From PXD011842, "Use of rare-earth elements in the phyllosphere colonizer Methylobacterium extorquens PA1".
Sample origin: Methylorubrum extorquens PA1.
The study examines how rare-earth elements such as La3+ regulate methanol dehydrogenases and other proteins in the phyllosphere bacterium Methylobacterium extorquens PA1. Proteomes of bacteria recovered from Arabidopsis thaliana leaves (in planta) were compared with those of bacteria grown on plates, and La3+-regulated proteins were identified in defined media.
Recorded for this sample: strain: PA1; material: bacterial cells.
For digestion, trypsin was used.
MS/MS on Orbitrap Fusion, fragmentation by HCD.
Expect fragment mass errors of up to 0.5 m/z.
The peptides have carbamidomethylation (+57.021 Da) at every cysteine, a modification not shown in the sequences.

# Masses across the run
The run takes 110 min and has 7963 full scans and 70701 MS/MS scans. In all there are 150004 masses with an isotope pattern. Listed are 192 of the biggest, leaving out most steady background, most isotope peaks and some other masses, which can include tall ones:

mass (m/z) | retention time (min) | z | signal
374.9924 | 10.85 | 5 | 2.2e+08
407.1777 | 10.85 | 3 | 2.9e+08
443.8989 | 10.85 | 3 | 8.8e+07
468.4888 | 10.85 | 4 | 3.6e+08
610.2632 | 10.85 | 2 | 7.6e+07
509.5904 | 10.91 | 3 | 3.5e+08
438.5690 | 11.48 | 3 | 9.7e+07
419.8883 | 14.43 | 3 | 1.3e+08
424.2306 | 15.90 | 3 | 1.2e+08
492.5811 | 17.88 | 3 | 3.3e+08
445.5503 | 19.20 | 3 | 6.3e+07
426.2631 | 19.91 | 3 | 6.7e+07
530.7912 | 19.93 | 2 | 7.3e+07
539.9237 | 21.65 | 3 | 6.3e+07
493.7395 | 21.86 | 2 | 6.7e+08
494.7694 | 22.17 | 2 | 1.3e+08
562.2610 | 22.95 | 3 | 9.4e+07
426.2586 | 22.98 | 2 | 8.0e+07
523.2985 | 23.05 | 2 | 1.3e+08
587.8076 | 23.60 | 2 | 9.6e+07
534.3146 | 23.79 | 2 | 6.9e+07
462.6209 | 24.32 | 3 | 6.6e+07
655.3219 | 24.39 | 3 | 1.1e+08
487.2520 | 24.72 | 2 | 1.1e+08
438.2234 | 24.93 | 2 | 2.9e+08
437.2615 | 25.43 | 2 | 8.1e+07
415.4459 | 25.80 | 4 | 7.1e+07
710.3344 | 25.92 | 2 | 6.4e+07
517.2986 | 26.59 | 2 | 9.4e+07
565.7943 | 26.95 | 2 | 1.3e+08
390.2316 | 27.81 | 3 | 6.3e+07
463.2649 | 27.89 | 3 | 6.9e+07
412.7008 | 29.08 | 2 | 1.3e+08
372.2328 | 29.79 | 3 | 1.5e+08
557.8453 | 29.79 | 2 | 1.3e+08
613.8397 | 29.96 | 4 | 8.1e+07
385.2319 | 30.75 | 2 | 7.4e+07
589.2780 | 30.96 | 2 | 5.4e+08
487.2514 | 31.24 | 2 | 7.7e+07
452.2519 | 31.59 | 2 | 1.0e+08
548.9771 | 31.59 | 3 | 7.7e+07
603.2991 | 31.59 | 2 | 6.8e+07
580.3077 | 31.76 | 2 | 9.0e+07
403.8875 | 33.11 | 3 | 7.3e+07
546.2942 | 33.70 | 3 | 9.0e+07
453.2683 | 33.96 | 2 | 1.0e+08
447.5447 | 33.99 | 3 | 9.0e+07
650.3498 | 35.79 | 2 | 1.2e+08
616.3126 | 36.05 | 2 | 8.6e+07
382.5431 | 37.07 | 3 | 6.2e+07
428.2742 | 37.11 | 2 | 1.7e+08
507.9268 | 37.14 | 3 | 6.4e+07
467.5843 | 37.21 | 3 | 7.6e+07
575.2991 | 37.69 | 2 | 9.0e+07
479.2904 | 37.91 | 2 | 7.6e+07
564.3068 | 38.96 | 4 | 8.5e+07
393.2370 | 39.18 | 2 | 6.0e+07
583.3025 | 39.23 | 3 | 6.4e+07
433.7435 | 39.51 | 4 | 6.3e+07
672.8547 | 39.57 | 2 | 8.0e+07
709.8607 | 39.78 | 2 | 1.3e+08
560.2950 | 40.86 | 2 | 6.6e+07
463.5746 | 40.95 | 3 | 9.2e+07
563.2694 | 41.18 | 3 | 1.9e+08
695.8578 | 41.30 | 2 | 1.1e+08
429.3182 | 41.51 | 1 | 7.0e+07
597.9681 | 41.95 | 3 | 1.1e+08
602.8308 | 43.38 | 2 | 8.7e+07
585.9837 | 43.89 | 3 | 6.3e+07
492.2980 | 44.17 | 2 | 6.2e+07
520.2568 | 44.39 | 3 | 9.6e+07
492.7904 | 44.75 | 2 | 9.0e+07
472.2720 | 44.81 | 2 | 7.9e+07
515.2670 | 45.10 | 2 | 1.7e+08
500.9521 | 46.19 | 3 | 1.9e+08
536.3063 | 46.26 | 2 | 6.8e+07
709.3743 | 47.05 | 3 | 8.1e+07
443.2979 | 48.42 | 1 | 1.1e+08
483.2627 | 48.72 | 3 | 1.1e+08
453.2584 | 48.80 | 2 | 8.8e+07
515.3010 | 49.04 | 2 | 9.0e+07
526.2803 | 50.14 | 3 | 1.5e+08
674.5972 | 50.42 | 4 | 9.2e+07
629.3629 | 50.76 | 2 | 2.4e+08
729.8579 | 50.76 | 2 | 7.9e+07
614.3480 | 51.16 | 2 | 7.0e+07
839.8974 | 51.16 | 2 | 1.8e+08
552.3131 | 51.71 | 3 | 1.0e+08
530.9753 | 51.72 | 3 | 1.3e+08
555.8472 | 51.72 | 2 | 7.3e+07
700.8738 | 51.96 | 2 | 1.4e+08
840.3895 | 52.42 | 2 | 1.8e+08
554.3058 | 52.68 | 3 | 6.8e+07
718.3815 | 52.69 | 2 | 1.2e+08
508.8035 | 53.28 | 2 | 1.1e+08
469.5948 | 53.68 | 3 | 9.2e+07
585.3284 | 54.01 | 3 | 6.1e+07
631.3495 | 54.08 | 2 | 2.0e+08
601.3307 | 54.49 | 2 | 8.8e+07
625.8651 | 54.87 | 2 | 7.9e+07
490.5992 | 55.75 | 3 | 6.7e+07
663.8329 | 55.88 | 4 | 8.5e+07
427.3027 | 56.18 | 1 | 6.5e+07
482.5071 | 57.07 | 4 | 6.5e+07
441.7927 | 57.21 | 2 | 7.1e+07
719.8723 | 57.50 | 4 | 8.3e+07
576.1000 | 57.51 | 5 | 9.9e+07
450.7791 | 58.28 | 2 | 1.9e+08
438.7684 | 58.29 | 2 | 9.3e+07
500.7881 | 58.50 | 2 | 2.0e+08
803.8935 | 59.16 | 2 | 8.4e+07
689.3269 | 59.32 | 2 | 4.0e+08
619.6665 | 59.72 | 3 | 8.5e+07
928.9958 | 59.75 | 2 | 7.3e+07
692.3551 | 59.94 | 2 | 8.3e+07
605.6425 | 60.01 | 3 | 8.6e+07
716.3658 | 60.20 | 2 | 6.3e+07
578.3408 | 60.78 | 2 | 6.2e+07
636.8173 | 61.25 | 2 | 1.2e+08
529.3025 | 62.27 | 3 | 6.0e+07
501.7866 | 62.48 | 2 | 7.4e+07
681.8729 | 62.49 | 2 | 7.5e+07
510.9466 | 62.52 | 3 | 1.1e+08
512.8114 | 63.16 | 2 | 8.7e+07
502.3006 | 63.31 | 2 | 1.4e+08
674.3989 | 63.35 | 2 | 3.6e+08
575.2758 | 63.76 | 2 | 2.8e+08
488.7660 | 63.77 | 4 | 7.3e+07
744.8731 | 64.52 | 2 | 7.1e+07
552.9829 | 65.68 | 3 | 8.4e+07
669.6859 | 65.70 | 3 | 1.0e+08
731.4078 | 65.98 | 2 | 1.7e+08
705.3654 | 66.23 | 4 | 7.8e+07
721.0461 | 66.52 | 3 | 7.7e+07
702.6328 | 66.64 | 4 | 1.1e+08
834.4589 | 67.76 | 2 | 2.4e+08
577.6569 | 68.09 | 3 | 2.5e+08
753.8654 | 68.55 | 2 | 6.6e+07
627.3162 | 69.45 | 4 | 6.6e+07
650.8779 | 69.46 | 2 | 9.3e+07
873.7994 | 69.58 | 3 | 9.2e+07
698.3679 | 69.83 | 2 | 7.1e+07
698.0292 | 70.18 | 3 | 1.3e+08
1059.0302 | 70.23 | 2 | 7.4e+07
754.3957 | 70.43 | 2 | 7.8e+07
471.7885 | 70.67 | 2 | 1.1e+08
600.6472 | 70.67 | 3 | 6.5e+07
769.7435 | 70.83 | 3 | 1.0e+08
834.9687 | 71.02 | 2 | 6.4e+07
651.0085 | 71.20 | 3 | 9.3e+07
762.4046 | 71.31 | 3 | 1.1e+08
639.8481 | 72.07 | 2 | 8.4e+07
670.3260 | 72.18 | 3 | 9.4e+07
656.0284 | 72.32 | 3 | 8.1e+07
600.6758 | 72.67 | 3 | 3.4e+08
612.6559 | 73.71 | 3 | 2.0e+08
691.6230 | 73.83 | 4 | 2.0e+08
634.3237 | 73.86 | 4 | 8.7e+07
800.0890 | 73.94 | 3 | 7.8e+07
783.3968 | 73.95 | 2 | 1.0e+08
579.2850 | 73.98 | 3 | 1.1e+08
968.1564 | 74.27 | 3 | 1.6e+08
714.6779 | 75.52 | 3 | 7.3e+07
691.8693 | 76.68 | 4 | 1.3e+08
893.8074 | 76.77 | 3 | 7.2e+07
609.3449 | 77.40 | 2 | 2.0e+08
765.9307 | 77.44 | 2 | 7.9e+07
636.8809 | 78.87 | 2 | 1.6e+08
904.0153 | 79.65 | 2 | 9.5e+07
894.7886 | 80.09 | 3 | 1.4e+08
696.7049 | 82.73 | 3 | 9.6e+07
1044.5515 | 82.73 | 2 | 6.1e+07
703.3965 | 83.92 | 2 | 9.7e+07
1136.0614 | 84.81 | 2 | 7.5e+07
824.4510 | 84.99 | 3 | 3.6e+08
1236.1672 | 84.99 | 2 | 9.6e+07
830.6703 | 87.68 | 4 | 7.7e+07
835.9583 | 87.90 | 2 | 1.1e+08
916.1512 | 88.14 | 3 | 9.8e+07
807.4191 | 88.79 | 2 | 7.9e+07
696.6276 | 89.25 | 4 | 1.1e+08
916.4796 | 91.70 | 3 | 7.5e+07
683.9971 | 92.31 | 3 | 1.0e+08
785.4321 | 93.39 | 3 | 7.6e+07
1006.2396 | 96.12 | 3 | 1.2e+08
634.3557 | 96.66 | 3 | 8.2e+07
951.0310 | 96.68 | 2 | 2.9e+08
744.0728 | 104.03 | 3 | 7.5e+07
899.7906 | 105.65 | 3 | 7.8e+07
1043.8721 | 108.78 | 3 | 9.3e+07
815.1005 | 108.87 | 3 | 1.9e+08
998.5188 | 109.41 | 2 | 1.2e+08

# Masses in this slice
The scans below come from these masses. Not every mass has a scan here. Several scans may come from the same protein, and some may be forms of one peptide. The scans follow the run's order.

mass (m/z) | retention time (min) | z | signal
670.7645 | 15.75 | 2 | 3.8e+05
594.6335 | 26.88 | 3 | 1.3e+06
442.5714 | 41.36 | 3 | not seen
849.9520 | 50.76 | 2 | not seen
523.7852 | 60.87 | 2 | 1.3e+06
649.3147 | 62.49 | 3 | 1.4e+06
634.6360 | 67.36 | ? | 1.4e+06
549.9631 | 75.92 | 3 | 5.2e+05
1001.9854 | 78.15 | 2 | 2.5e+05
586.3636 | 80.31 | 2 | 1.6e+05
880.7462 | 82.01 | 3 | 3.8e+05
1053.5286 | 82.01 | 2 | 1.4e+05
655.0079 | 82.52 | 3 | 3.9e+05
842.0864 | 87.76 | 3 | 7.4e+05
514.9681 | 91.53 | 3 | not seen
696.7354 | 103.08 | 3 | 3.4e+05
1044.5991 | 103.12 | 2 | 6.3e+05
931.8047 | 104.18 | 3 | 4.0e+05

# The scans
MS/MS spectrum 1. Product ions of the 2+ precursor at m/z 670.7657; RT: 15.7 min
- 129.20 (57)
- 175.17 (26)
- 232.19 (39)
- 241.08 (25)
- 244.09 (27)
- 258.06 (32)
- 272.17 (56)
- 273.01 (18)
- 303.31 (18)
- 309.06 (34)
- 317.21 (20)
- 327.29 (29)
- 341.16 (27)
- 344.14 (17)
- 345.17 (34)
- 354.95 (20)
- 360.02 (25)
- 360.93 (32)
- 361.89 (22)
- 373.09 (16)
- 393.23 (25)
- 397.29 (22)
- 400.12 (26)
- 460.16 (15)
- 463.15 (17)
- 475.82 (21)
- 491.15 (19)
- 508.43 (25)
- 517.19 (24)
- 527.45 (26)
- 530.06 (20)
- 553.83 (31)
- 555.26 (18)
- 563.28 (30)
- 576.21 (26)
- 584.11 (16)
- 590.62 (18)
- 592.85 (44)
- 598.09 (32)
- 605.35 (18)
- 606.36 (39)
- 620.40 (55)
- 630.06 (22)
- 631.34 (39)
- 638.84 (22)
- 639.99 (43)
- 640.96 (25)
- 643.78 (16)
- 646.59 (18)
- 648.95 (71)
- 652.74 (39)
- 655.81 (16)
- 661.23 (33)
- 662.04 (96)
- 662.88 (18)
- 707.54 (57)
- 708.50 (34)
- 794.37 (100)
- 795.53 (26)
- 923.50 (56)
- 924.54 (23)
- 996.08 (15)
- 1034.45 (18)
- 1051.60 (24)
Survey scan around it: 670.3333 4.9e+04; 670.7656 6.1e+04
Identified fragments: 794.37 = y7, 662.04 = precursor-H2O(2+), 707.54 = y6, 923.50 = y8, 272.17 = b2-H2O, 620.40 = y5, 606.36 = y10(2+), 232.19 = y2, 708.50 = y6 13C, 345.17 = y3, 327.29 = y3-H2O, 175.17 = y1, 400.12 = b3-H2O, 795.53 = y7 13C, 1051.60 = y9, 924.54 = y8 13C, 1034.45 = y9-NH3
Top candidate: ECQESSCDIGR
Confidence: secure, 99%

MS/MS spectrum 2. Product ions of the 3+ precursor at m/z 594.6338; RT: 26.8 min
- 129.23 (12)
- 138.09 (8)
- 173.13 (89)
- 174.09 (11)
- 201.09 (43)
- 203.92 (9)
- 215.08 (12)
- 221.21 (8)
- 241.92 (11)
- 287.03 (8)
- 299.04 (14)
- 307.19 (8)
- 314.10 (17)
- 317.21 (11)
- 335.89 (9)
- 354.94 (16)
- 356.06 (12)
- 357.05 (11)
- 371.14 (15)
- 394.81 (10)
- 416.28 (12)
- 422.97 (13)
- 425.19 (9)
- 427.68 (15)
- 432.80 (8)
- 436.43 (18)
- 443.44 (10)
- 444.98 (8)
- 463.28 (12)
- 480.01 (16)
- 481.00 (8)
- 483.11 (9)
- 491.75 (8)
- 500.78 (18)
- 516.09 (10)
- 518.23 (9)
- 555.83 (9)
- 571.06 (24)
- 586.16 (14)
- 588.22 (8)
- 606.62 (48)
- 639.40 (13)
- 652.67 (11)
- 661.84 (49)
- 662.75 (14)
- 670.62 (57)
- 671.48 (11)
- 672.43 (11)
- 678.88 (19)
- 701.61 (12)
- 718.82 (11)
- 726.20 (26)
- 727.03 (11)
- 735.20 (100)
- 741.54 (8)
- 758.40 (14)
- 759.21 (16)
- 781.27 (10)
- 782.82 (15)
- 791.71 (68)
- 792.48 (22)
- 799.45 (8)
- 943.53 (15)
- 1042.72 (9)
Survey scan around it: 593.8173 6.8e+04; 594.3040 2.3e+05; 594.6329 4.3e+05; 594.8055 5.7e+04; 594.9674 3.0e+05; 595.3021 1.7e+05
Identified fragments: 735.20 = y13(2+), 173.13 = a2, 791.71 = y14(2+), 670.62 = y12(2+), 606.62 = y11(2+), 201.09 = b2, 571.06 = y10(2+) or b5, 314.10 = b3, 781.27 = y6-H2O, 425.19 = b4-H2O, 799.45 = y6, 307.19 = y2, 287.03 = y4(2+)
Top candidate: SLIEQAGGKVEPEHCK
Confidence: secure, 99%

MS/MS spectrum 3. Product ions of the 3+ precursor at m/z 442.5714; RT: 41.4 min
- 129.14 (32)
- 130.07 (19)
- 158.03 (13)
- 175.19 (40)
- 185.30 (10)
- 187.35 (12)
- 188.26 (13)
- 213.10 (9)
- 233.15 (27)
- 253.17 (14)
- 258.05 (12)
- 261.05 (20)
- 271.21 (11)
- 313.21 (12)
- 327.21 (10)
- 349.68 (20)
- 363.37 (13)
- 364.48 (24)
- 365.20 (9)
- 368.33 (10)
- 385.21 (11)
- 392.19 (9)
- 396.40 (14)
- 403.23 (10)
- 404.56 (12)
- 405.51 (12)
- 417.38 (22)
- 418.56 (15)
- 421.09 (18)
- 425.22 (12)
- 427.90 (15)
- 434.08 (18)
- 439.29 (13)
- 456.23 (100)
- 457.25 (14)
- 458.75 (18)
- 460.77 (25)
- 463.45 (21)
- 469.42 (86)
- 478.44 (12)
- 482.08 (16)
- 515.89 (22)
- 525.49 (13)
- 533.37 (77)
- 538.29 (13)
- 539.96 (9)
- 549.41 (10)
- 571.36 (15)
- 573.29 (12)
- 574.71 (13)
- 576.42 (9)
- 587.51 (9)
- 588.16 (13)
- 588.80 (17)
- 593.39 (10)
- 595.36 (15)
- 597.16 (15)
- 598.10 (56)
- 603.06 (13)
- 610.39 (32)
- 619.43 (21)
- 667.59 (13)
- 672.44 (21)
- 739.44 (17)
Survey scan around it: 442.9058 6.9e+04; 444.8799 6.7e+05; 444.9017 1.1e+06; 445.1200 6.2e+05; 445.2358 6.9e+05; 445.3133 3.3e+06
Identified fragments: 456.23 = y4, 469.42 = y8(2+), 533.37 = y9(2+), 598.10 = y10(2+), 175.19 = y1, 233.15 = a2, 364.48 = y6(2+), 261.05 = b2, 571.36 = y5, 457.25 = y4 13C, 576.42 = b10(2+)
Top candidate: MEQPLRDPLAR
Confidence: secure, 99%

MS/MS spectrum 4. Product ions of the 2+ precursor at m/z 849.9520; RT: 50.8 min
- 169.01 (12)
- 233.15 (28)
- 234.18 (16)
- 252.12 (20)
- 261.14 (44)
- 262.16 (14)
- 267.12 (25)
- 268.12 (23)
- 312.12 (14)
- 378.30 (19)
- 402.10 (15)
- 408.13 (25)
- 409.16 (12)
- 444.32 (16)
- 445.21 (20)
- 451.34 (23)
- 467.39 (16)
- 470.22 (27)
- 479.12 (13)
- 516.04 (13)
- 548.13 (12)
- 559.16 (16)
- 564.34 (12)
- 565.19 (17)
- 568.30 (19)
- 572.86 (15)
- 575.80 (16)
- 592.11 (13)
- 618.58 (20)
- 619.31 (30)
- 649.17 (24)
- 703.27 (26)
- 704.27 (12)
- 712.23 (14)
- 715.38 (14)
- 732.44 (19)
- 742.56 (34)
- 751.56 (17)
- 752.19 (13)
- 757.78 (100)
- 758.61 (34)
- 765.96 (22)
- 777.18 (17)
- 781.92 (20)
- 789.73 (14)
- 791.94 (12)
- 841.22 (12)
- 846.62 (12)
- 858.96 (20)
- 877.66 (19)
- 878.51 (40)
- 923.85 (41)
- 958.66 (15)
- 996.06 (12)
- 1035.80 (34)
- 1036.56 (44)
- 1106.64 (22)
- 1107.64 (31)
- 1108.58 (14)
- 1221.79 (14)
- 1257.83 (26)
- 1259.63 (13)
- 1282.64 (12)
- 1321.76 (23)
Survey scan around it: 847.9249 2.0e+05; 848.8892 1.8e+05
Identified fragments: nothing assigned
Top candidate: no confident match

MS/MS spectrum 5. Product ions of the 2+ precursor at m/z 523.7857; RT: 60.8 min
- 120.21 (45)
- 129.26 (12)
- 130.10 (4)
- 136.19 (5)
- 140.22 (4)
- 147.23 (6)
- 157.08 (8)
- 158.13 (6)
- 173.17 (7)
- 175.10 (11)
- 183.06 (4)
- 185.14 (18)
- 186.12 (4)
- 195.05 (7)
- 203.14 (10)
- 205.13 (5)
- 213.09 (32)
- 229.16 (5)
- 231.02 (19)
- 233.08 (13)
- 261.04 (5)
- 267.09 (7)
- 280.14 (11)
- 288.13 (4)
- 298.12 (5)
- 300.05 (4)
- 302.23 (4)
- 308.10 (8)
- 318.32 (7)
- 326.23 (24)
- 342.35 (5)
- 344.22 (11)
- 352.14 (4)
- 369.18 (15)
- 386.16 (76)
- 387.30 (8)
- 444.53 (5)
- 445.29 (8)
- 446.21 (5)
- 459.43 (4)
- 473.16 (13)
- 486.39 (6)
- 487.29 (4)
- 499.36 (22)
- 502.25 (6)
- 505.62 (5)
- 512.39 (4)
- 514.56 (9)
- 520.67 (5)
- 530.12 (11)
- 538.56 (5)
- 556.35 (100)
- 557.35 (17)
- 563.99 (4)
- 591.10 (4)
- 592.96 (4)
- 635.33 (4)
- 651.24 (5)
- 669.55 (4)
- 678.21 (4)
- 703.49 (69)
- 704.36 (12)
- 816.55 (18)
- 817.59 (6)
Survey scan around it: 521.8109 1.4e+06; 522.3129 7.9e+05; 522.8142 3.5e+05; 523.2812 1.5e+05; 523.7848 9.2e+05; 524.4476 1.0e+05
Identified fragments: 556.35 = y5, 386.16 = y3, 703.49 = y6, 120.21 = F immonium, 213.09 = b2-H2O, 326.23 = b3-H2O, 499.36 = y4, 231.02 = b2, 816.55 = y7, 557.35 = y5 13C, 369.18 = y3-NH3, 704.36 = y6 13C, 175.10 = y1, 344.22 = b3, 203.14 = a2, 387.30 = y3 13C, 817.59 = y7 13C
Top candidate: ETLFGLPNR
Confidence: secure, 99%

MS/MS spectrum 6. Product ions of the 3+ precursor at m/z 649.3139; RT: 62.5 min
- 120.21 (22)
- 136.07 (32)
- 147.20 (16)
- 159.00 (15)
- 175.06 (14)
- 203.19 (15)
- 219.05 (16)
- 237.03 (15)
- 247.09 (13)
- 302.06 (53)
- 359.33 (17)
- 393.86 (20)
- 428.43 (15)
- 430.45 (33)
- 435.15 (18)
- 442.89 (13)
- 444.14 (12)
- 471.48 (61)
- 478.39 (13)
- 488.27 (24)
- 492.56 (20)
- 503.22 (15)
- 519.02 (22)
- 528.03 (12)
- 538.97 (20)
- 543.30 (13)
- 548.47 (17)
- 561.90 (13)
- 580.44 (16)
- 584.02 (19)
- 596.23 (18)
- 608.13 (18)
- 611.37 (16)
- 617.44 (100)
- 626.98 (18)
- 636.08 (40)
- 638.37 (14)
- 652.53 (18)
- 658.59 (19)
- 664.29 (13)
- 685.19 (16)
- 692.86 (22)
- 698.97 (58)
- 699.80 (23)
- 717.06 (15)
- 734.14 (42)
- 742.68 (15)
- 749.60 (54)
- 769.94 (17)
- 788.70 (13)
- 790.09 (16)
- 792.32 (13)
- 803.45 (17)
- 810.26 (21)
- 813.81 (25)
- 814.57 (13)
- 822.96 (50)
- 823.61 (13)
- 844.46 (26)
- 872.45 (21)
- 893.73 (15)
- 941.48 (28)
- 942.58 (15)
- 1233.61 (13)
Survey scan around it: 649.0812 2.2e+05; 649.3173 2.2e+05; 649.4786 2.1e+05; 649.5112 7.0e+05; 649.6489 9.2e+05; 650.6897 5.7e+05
Identified fragments: 617.44 = y10(2+), 698.97 = y11(2+) or b12(2+), 749.60 = y12(2+), 302.06 = b3, 822.96 = y13(2+), 136.07 = Y immonium, 120.21 = F immonium, 810.26 = b7, 872.45 = y14(2+), 435.15 = y3, 893.73 = y7, 203.19 = b2, 175.06 = y1 or a2, 1233.61 = y10, 664.29 = y5, 792.32 = y6 or b7-H2O
Top candidate: SDVFTYPDQTKNDFLR
Confidence: secure, 99%

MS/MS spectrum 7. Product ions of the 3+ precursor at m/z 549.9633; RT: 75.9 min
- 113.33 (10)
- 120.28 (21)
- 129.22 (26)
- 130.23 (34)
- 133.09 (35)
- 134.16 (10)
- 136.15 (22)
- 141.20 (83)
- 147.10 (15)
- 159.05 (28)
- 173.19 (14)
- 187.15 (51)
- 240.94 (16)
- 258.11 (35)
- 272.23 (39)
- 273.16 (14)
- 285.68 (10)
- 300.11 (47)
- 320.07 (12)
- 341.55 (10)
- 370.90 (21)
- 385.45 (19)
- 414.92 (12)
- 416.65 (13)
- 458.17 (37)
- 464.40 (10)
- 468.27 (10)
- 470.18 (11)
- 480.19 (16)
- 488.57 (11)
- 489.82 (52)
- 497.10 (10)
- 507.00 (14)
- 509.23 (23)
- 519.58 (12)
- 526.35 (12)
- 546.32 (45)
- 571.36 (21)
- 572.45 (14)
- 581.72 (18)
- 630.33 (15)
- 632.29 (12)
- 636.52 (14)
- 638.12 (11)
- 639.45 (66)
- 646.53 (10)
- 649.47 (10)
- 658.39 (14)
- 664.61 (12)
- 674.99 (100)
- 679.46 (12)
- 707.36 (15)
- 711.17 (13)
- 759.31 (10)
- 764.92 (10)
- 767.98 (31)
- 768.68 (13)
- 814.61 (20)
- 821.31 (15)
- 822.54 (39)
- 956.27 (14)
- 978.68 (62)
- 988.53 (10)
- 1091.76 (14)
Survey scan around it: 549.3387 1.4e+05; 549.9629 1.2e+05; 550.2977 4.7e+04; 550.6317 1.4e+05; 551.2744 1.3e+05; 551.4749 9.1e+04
Identified fragments: 674.99 = y13(2+), 639.45 = y12(2+), 978.68 = y9, 489.82 = y9(2+), 300.11 = b2, 546.32 = y10(2+), 822.54 = y7, 272.23 = a2, 767.98 = y14(2+), 159.05 = W immonium, 129.22 = y1-H2O, 120.28 = F immonium, 581.72 = y11(2+), 147.10 = y1, 707.36 = y6, 1091.76 = y10, 636.52 = y5, 507.00 = b10(2+), 468.27 = b4-H2O
Top candidate: LWADALGVDAKDFVK
Confidence: secure, 99%

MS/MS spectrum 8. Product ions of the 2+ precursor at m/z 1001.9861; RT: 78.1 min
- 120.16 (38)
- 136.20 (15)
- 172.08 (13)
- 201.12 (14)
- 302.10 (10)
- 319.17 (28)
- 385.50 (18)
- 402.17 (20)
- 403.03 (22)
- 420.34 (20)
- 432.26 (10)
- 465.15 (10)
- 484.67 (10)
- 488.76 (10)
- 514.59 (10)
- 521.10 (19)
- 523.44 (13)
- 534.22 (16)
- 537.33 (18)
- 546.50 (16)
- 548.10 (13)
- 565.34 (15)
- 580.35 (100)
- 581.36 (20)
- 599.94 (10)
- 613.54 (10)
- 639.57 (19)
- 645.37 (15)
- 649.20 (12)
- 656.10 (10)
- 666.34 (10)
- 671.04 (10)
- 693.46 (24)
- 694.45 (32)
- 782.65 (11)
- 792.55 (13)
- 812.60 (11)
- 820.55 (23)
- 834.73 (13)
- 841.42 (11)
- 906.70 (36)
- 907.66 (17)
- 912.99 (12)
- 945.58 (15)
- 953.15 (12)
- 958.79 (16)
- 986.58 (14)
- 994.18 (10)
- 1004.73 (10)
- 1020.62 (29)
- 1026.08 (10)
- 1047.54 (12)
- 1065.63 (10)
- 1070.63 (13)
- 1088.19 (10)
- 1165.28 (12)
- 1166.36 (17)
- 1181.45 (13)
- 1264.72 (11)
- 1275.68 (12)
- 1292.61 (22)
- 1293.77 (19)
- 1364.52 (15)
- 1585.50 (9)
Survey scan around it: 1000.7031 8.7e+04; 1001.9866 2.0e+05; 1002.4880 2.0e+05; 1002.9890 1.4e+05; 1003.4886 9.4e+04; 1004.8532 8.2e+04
Identified fragments: 580.35 = y6, 120.16 = F immonium, 906.70 = y9, 694.45 = b6-NH3, 319.17 = b3, 693.46 = y7, 403.03 = b4-NH3, 1292.61 = y13 or b12-H2O, 420.34 = b4, 581.36 = y6 13C, 402.17 = b4-H2O, 907.66 = y9 13C, 565.34 = b5-H2O, 136.20 = Y immonium, 523.44 = y5, 792.55 = y8, 172.08 = b2, 1275.68 = y13-NH3, 302.10 = b3-NH3
Top candidate: NGFTYQGSEINVLGGSFGR
Confidence: secure, 99%

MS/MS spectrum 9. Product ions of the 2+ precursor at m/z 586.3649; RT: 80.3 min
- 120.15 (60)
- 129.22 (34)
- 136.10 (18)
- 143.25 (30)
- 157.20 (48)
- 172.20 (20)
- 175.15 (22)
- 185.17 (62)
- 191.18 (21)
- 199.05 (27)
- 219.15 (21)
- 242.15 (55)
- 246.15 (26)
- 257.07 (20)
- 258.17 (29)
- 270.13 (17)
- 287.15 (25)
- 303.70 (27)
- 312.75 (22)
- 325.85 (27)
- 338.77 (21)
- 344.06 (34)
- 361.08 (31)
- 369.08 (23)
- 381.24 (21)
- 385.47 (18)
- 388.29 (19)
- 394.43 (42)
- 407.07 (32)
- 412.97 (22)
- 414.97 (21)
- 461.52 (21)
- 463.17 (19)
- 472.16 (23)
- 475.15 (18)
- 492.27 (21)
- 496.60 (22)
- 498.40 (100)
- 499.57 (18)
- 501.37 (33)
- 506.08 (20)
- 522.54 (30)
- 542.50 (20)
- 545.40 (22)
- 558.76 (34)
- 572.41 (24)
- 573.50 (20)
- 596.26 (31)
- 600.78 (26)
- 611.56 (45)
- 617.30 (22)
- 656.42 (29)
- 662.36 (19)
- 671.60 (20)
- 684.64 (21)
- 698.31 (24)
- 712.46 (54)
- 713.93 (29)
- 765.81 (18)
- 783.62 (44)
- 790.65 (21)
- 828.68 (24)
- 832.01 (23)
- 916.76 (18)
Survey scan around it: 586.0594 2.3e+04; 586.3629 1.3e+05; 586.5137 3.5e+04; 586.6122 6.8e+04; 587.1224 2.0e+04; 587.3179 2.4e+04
Identified fragments: 498.40 = y4, 185.17 = b2, 120.15 = F immonium, 242.15 = b3, 712.46 = y6, 157.20 = a2, 611.56 = y5, 783.62 = y7, 656.42 = b7-H2O, 175.15 = y1, 499.57 = y4 13C
Top candidate: LAGFATIPLIR
Confidence: secure, 99%

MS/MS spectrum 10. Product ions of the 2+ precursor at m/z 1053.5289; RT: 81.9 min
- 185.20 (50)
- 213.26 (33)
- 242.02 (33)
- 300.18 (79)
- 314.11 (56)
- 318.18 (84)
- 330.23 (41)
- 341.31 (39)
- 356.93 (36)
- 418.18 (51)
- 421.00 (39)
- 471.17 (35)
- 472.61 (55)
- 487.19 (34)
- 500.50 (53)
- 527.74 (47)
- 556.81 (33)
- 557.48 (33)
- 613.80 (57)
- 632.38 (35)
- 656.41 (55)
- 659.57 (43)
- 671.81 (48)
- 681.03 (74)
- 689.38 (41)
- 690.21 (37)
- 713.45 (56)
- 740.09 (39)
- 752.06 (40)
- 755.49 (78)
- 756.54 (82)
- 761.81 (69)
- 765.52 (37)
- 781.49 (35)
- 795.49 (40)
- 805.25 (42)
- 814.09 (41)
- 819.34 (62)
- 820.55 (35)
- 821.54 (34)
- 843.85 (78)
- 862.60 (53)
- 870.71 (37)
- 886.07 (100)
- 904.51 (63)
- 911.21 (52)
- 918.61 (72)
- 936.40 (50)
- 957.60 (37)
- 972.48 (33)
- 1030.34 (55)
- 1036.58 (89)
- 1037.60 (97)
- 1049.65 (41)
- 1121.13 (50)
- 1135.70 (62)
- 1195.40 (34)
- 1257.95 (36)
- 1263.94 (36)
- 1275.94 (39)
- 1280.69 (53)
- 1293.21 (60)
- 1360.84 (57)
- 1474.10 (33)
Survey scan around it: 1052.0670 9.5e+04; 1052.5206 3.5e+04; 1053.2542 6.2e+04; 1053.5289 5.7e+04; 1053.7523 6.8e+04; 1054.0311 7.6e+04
Identified fragments: nothing assigned
Top candidate: unidentified

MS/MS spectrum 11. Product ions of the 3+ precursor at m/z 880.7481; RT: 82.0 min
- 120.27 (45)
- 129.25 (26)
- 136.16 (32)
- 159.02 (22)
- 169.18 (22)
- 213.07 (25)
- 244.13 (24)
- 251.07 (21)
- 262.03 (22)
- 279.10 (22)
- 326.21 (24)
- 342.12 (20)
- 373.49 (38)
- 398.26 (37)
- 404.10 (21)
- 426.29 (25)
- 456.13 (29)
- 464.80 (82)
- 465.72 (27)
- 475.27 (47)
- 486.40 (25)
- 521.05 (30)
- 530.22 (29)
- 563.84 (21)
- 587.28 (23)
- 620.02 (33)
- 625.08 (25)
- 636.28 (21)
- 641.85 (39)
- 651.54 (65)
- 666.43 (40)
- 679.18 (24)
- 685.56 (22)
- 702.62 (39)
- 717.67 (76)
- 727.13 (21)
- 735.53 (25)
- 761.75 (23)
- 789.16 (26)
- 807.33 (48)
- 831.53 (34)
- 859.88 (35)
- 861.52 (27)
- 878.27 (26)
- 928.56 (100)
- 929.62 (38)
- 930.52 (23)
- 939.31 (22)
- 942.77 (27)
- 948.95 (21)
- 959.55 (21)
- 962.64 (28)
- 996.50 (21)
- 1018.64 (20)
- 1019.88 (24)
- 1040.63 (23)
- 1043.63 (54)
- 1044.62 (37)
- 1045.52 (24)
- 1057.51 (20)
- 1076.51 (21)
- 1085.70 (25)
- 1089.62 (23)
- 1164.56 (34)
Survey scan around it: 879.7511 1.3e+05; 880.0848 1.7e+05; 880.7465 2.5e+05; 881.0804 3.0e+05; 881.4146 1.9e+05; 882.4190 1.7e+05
Identified fragments: 928.56 = y8, 464.80 = y8(2+), 717.67 = b13(2+), 651.54 = b12-H2O(2+), 1043.63 = y9, 475.27 = y4, 120.27 = F immonium, 702.62 = y6, 929.62 = y8 13C, 1044.62 = y9 13C, 831.53 = y7, 136.16 = Y immonium, 761.75 = y19(3+), 159.02 = b2
Top candidate: TGAEYAHLDTIFDYDPENLATQR
Confidence: probable, 90%

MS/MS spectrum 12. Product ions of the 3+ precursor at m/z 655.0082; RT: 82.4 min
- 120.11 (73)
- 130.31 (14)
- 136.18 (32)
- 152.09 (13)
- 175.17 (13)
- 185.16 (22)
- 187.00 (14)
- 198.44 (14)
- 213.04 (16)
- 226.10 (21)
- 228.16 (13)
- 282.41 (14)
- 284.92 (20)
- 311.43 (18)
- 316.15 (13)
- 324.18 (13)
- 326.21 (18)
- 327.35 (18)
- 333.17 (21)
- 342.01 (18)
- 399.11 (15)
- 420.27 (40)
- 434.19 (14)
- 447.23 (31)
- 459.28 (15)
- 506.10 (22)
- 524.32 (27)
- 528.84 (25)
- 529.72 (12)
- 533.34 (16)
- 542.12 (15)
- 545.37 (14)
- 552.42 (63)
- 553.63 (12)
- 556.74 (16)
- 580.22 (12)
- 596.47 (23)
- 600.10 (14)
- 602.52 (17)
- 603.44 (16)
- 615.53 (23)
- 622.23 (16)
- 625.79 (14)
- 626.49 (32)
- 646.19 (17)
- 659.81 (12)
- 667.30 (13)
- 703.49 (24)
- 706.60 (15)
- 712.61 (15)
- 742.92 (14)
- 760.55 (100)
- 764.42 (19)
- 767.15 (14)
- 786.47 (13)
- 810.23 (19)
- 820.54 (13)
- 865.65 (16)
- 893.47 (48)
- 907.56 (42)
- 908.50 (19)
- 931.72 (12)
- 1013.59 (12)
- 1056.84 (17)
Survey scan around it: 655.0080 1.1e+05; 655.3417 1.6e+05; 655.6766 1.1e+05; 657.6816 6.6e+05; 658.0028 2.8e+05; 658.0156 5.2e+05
Identified fragments: 760.55 = y7, 120.11 = F immonium, 552.42 = b5, 893.47 = b8, 907.56 = y8, 420.27 = y3, 136.18 = Y immonium, 447.23 = b8(2+), 528.84 = b9(2+), 703.49 = y6, 333.17 = y2, 764.42 = b7, 908.50 = y8 13C, 327.35 = b3, 602.52 = b10(2+), 533.34 = y4, 706.60 = y12(2+)
Top candidate: GRIPQPDEYFGGILSWK
Confidence: secure, 99%

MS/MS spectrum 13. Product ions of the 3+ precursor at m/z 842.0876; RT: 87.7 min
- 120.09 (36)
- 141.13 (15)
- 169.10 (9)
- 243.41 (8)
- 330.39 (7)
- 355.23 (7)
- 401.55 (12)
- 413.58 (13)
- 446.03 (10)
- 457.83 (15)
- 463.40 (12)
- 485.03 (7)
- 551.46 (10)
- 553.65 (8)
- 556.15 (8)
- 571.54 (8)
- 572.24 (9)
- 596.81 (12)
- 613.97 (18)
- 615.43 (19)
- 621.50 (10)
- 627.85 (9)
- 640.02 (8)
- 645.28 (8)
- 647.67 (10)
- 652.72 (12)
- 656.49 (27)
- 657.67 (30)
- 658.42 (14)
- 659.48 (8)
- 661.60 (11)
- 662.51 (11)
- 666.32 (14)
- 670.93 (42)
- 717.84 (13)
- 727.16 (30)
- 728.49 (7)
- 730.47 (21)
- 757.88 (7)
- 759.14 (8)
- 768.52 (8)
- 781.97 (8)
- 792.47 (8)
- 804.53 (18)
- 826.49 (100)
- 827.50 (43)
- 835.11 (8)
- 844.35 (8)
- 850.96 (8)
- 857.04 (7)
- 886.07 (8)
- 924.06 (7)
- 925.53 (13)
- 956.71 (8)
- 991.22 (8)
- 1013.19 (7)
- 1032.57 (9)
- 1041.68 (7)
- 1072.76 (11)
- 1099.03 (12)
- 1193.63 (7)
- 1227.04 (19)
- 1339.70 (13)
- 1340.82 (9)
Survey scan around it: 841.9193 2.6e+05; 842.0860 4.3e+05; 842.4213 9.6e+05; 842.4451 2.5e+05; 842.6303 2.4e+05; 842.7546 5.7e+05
Identified fragments: 826.49 = y8, 827.50 = y8 13C, 120.09 = F immonium, 727.16 = b13(2+), 1227.04 = y22(2+), 613.97 = b11(2+), 658.42 = y6, 1339.70 = b12, 925.53 = y9, 717.84 = b13-H2O(2+), 463.40 = y9(2+), 661.60 = b12-H2O(2+), 1072.76 = y10, 1340.82 = b12 13C, 659.48 = y6 13C, 556.15 = b10(2+)
Top candidate: AGFFSTRNDDDILFVPAPDTIGR
Confidence: probable, 90%

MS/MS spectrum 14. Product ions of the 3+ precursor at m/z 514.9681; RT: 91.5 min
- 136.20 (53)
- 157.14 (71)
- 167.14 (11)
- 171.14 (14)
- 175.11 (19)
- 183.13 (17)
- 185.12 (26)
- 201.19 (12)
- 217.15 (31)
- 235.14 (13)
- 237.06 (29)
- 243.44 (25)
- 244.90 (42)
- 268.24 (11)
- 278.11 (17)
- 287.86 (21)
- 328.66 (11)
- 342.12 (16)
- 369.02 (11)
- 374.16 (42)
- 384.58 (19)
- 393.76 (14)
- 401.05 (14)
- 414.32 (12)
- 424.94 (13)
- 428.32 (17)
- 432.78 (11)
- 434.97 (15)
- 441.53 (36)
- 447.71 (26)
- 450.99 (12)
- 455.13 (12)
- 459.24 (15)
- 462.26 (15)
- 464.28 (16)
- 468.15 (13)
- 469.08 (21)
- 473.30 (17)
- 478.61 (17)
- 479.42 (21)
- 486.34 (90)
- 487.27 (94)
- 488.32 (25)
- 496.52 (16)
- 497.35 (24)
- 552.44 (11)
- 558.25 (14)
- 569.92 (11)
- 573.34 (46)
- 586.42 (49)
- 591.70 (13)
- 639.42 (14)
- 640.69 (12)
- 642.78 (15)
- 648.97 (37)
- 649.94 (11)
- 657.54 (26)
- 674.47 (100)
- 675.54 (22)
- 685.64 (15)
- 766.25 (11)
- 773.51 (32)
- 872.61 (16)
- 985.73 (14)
Identified fragments: 674.47 = y6, 486.34 = y4, 157.14 = a2 or y1-H2O, 573.34 = y5, 773.51 = y7, 185.12 = b2, 675.54 = y6 13C, 175.11 = y1, 872.61 = y8, 558.25 = b5 or y10(2+), 985.73 = y9, 167.14 = b2-H2O
Top candidate: AIPFELVVTSPLTR
Confidence: secure, 99%

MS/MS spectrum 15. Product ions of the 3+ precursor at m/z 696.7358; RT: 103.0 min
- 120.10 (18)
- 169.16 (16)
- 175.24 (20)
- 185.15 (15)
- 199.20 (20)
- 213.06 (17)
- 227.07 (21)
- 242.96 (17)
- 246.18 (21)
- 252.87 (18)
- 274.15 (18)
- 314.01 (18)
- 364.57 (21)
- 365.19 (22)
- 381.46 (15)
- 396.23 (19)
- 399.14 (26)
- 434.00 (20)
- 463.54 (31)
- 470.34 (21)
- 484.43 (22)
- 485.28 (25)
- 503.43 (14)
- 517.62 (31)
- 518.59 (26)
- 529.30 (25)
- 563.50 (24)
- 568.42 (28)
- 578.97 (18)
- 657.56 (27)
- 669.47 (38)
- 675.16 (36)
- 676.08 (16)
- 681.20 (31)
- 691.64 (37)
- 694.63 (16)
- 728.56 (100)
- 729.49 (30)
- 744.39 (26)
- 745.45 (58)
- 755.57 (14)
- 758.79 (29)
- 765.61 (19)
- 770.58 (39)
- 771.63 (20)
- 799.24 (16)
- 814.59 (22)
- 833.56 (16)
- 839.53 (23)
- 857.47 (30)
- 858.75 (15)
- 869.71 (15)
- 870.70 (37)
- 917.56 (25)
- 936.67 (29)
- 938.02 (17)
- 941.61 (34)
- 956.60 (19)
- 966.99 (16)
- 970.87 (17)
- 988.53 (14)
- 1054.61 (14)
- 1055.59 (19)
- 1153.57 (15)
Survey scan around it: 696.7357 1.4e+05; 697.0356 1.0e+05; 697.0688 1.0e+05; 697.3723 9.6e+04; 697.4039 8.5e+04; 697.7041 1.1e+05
Identified fragments: 728.56 = y6, 517.62 = b10(2+), 681.20 = b13(2+), 857.47 = y7, 936.67 = b9, 485.28 = b4-H2O, 839.53 = y7-H2O, 484.43 = y4, 227.07 = b2, 199.20 = a2, 175.24 = y1, 1055.59 = y9, 956.60 = y8, 274.15 = y2, 120.10 = F immonium, 242.96 = y4(2+), 503.43 = b4, 988.53 = y18(2+)
Top candidate: ILFEPPPAAPVVEPFPLVR
Confidence: secure, 99%

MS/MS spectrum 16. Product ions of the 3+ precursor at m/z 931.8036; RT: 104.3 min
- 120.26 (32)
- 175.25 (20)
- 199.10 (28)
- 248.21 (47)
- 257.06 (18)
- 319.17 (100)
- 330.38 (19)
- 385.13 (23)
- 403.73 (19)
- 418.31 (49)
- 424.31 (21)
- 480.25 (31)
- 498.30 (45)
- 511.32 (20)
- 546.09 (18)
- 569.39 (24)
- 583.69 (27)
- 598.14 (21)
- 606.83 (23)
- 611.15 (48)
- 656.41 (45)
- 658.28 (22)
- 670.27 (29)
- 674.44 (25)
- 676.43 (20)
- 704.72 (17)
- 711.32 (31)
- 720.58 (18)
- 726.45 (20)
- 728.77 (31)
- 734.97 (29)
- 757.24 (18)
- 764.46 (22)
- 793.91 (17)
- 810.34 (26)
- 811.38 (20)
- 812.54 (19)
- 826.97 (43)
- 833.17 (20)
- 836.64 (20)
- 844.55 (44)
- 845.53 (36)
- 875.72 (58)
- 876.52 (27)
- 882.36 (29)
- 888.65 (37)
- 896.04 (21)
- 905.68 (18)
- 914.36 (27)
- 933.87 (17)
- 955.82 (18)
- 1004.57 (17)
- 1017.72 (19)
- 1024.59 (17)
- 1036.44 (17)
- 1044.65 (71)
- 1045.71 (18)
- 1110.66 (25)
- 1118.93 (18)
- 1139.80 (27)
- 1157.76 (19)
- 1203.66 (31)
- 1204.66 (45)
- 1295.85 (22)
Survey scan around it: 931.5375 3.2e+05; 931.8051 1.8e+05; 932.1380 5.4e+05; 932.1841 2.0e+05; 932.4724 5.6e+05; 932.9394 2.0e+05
Identified fragments: 319.17 = y3, 1044.65 = y10, 875.72 = b16(2+), 418.31 = y4, 248.21 = y2, 656.41 = y6-H2O, 498.30 = b5, 844.55 = y8, 120.26 = F immonium, 1203.66 = b11, 711.32 = b13(2+), 480.25 = b9(2+) or b5-H2O, 728.77 = y20(3+), 1139.80 = y21-H2O(2+) or y11-H2O, 674.44 = y6, 1157.76 = y11, 1045.71 = y10 13C
Top candidate: [Gln->pyro-Glu]-QAVSEIYKGDEFASQLAEGLQQVATK
Confidence: secure, 99%

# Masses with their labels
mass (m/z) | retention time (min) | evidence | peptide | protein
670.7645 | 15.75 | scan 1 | ECQESSCDIGR | Histidine phosphatase family protein (A0A1S1P4H4)
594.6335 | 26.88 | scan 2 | SLIEQAGGKVEPEHCK | Ferritin-like domain-containing protein (A0A1P8QJF5)
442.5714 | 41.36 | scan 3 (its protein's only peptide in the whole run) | MEQPLRDPLAR | Crp/Fnr family transcriptional regulator (A0AAX3WHC1) (rests on one peptide)
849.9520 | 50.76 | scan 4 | unlabelled | -
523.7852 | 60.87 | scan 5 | ETLFGLPNR | TonB-dependent receptor (A0A1S1P1B2)
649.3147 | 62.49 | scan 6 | SDVFTYPDQTKNDFLR | TonB-dependent receptor (A0A1S1P1B2)
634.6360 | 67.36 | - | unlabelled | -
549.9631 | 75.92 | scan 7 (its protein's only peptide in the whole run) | LWADALGVDAKDFVK | Transcriptional regulator (A0A1S1P8Q7) (rests on one peptide)
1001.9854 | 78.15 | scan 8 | NGFTYQGSEINVLGGSFGR | TonB-dependent receptor (A0A1S1P1B2)
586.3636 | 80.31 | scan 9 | LAGFATIPLIR | lpxM
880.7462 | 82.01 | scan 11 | TGAEYAHLDTIFDYDPENLATQR | lpxM
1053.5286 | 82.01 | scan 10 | unlabelled | -
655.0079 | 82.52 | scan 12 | GRIPQPDEYFGGILSWK | TonB-dependent receptor (A0A1S1P1B2)
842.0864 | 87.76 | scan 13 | AGFFSTRNDDDILFVPAPDTIGR | TonB-dependent receptor (A0A1S1P1B2)
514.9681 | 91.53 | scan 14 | AIPFELVVTSPLTR | Histidine phosphatase family protein (A0A1S1P4H4)
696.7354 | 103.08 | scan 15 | ILFEPPPAAPVVEPFPLVR | TonB-dependent receptor (A0A1S1P1B2)
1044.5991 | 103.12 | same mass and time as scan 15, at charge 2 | ILFEPPPAAPVVEPFPLVR | TonB-dependent receptor (A0A1S1P1B2)
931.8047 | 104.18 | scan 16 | [Gln->pyro-Glu]-QAVSEIYKGDEFASQLAEGLQQVATK | Ferritin-like domain-containing protein (A0A1P8QJF5)

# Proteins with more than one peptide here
- Scans 1 and 14: 2 peptides of Histidine phosphatase family protein (BK022_15065, A0A1S1P4H4, Methylorubrum extorquens). These scans cover residues 57-70 and 96-106 of its 203 residues.
- Scans 2 and 16: 2 peptides of Ferritin-like domain-containing protein (KEC54_06445, A0A1P8QJF5, Methylorubrum extorquens). These scans cover residues 61-76 and 140-165 of its 165 residues.
- Scans 5, 6, 8, 12, 13 and 15: 6 peptides of TonB-dependent receptor (BK022_10100, A0A1S1P1B2, Methylorubrum extorquens). These scans cover residues 190-208, 287-302, 418-426, 595-634 and 821-839 of its 841 residues.
- Scans 9 and 11: 2 peptides of Lipid A biosynthesis lauroyl acyltransferase (lpxM, A0A2N9AN78, Methylorubrum extorquens). These scans cover residues 40-50 and 115-137 of its 349 residues.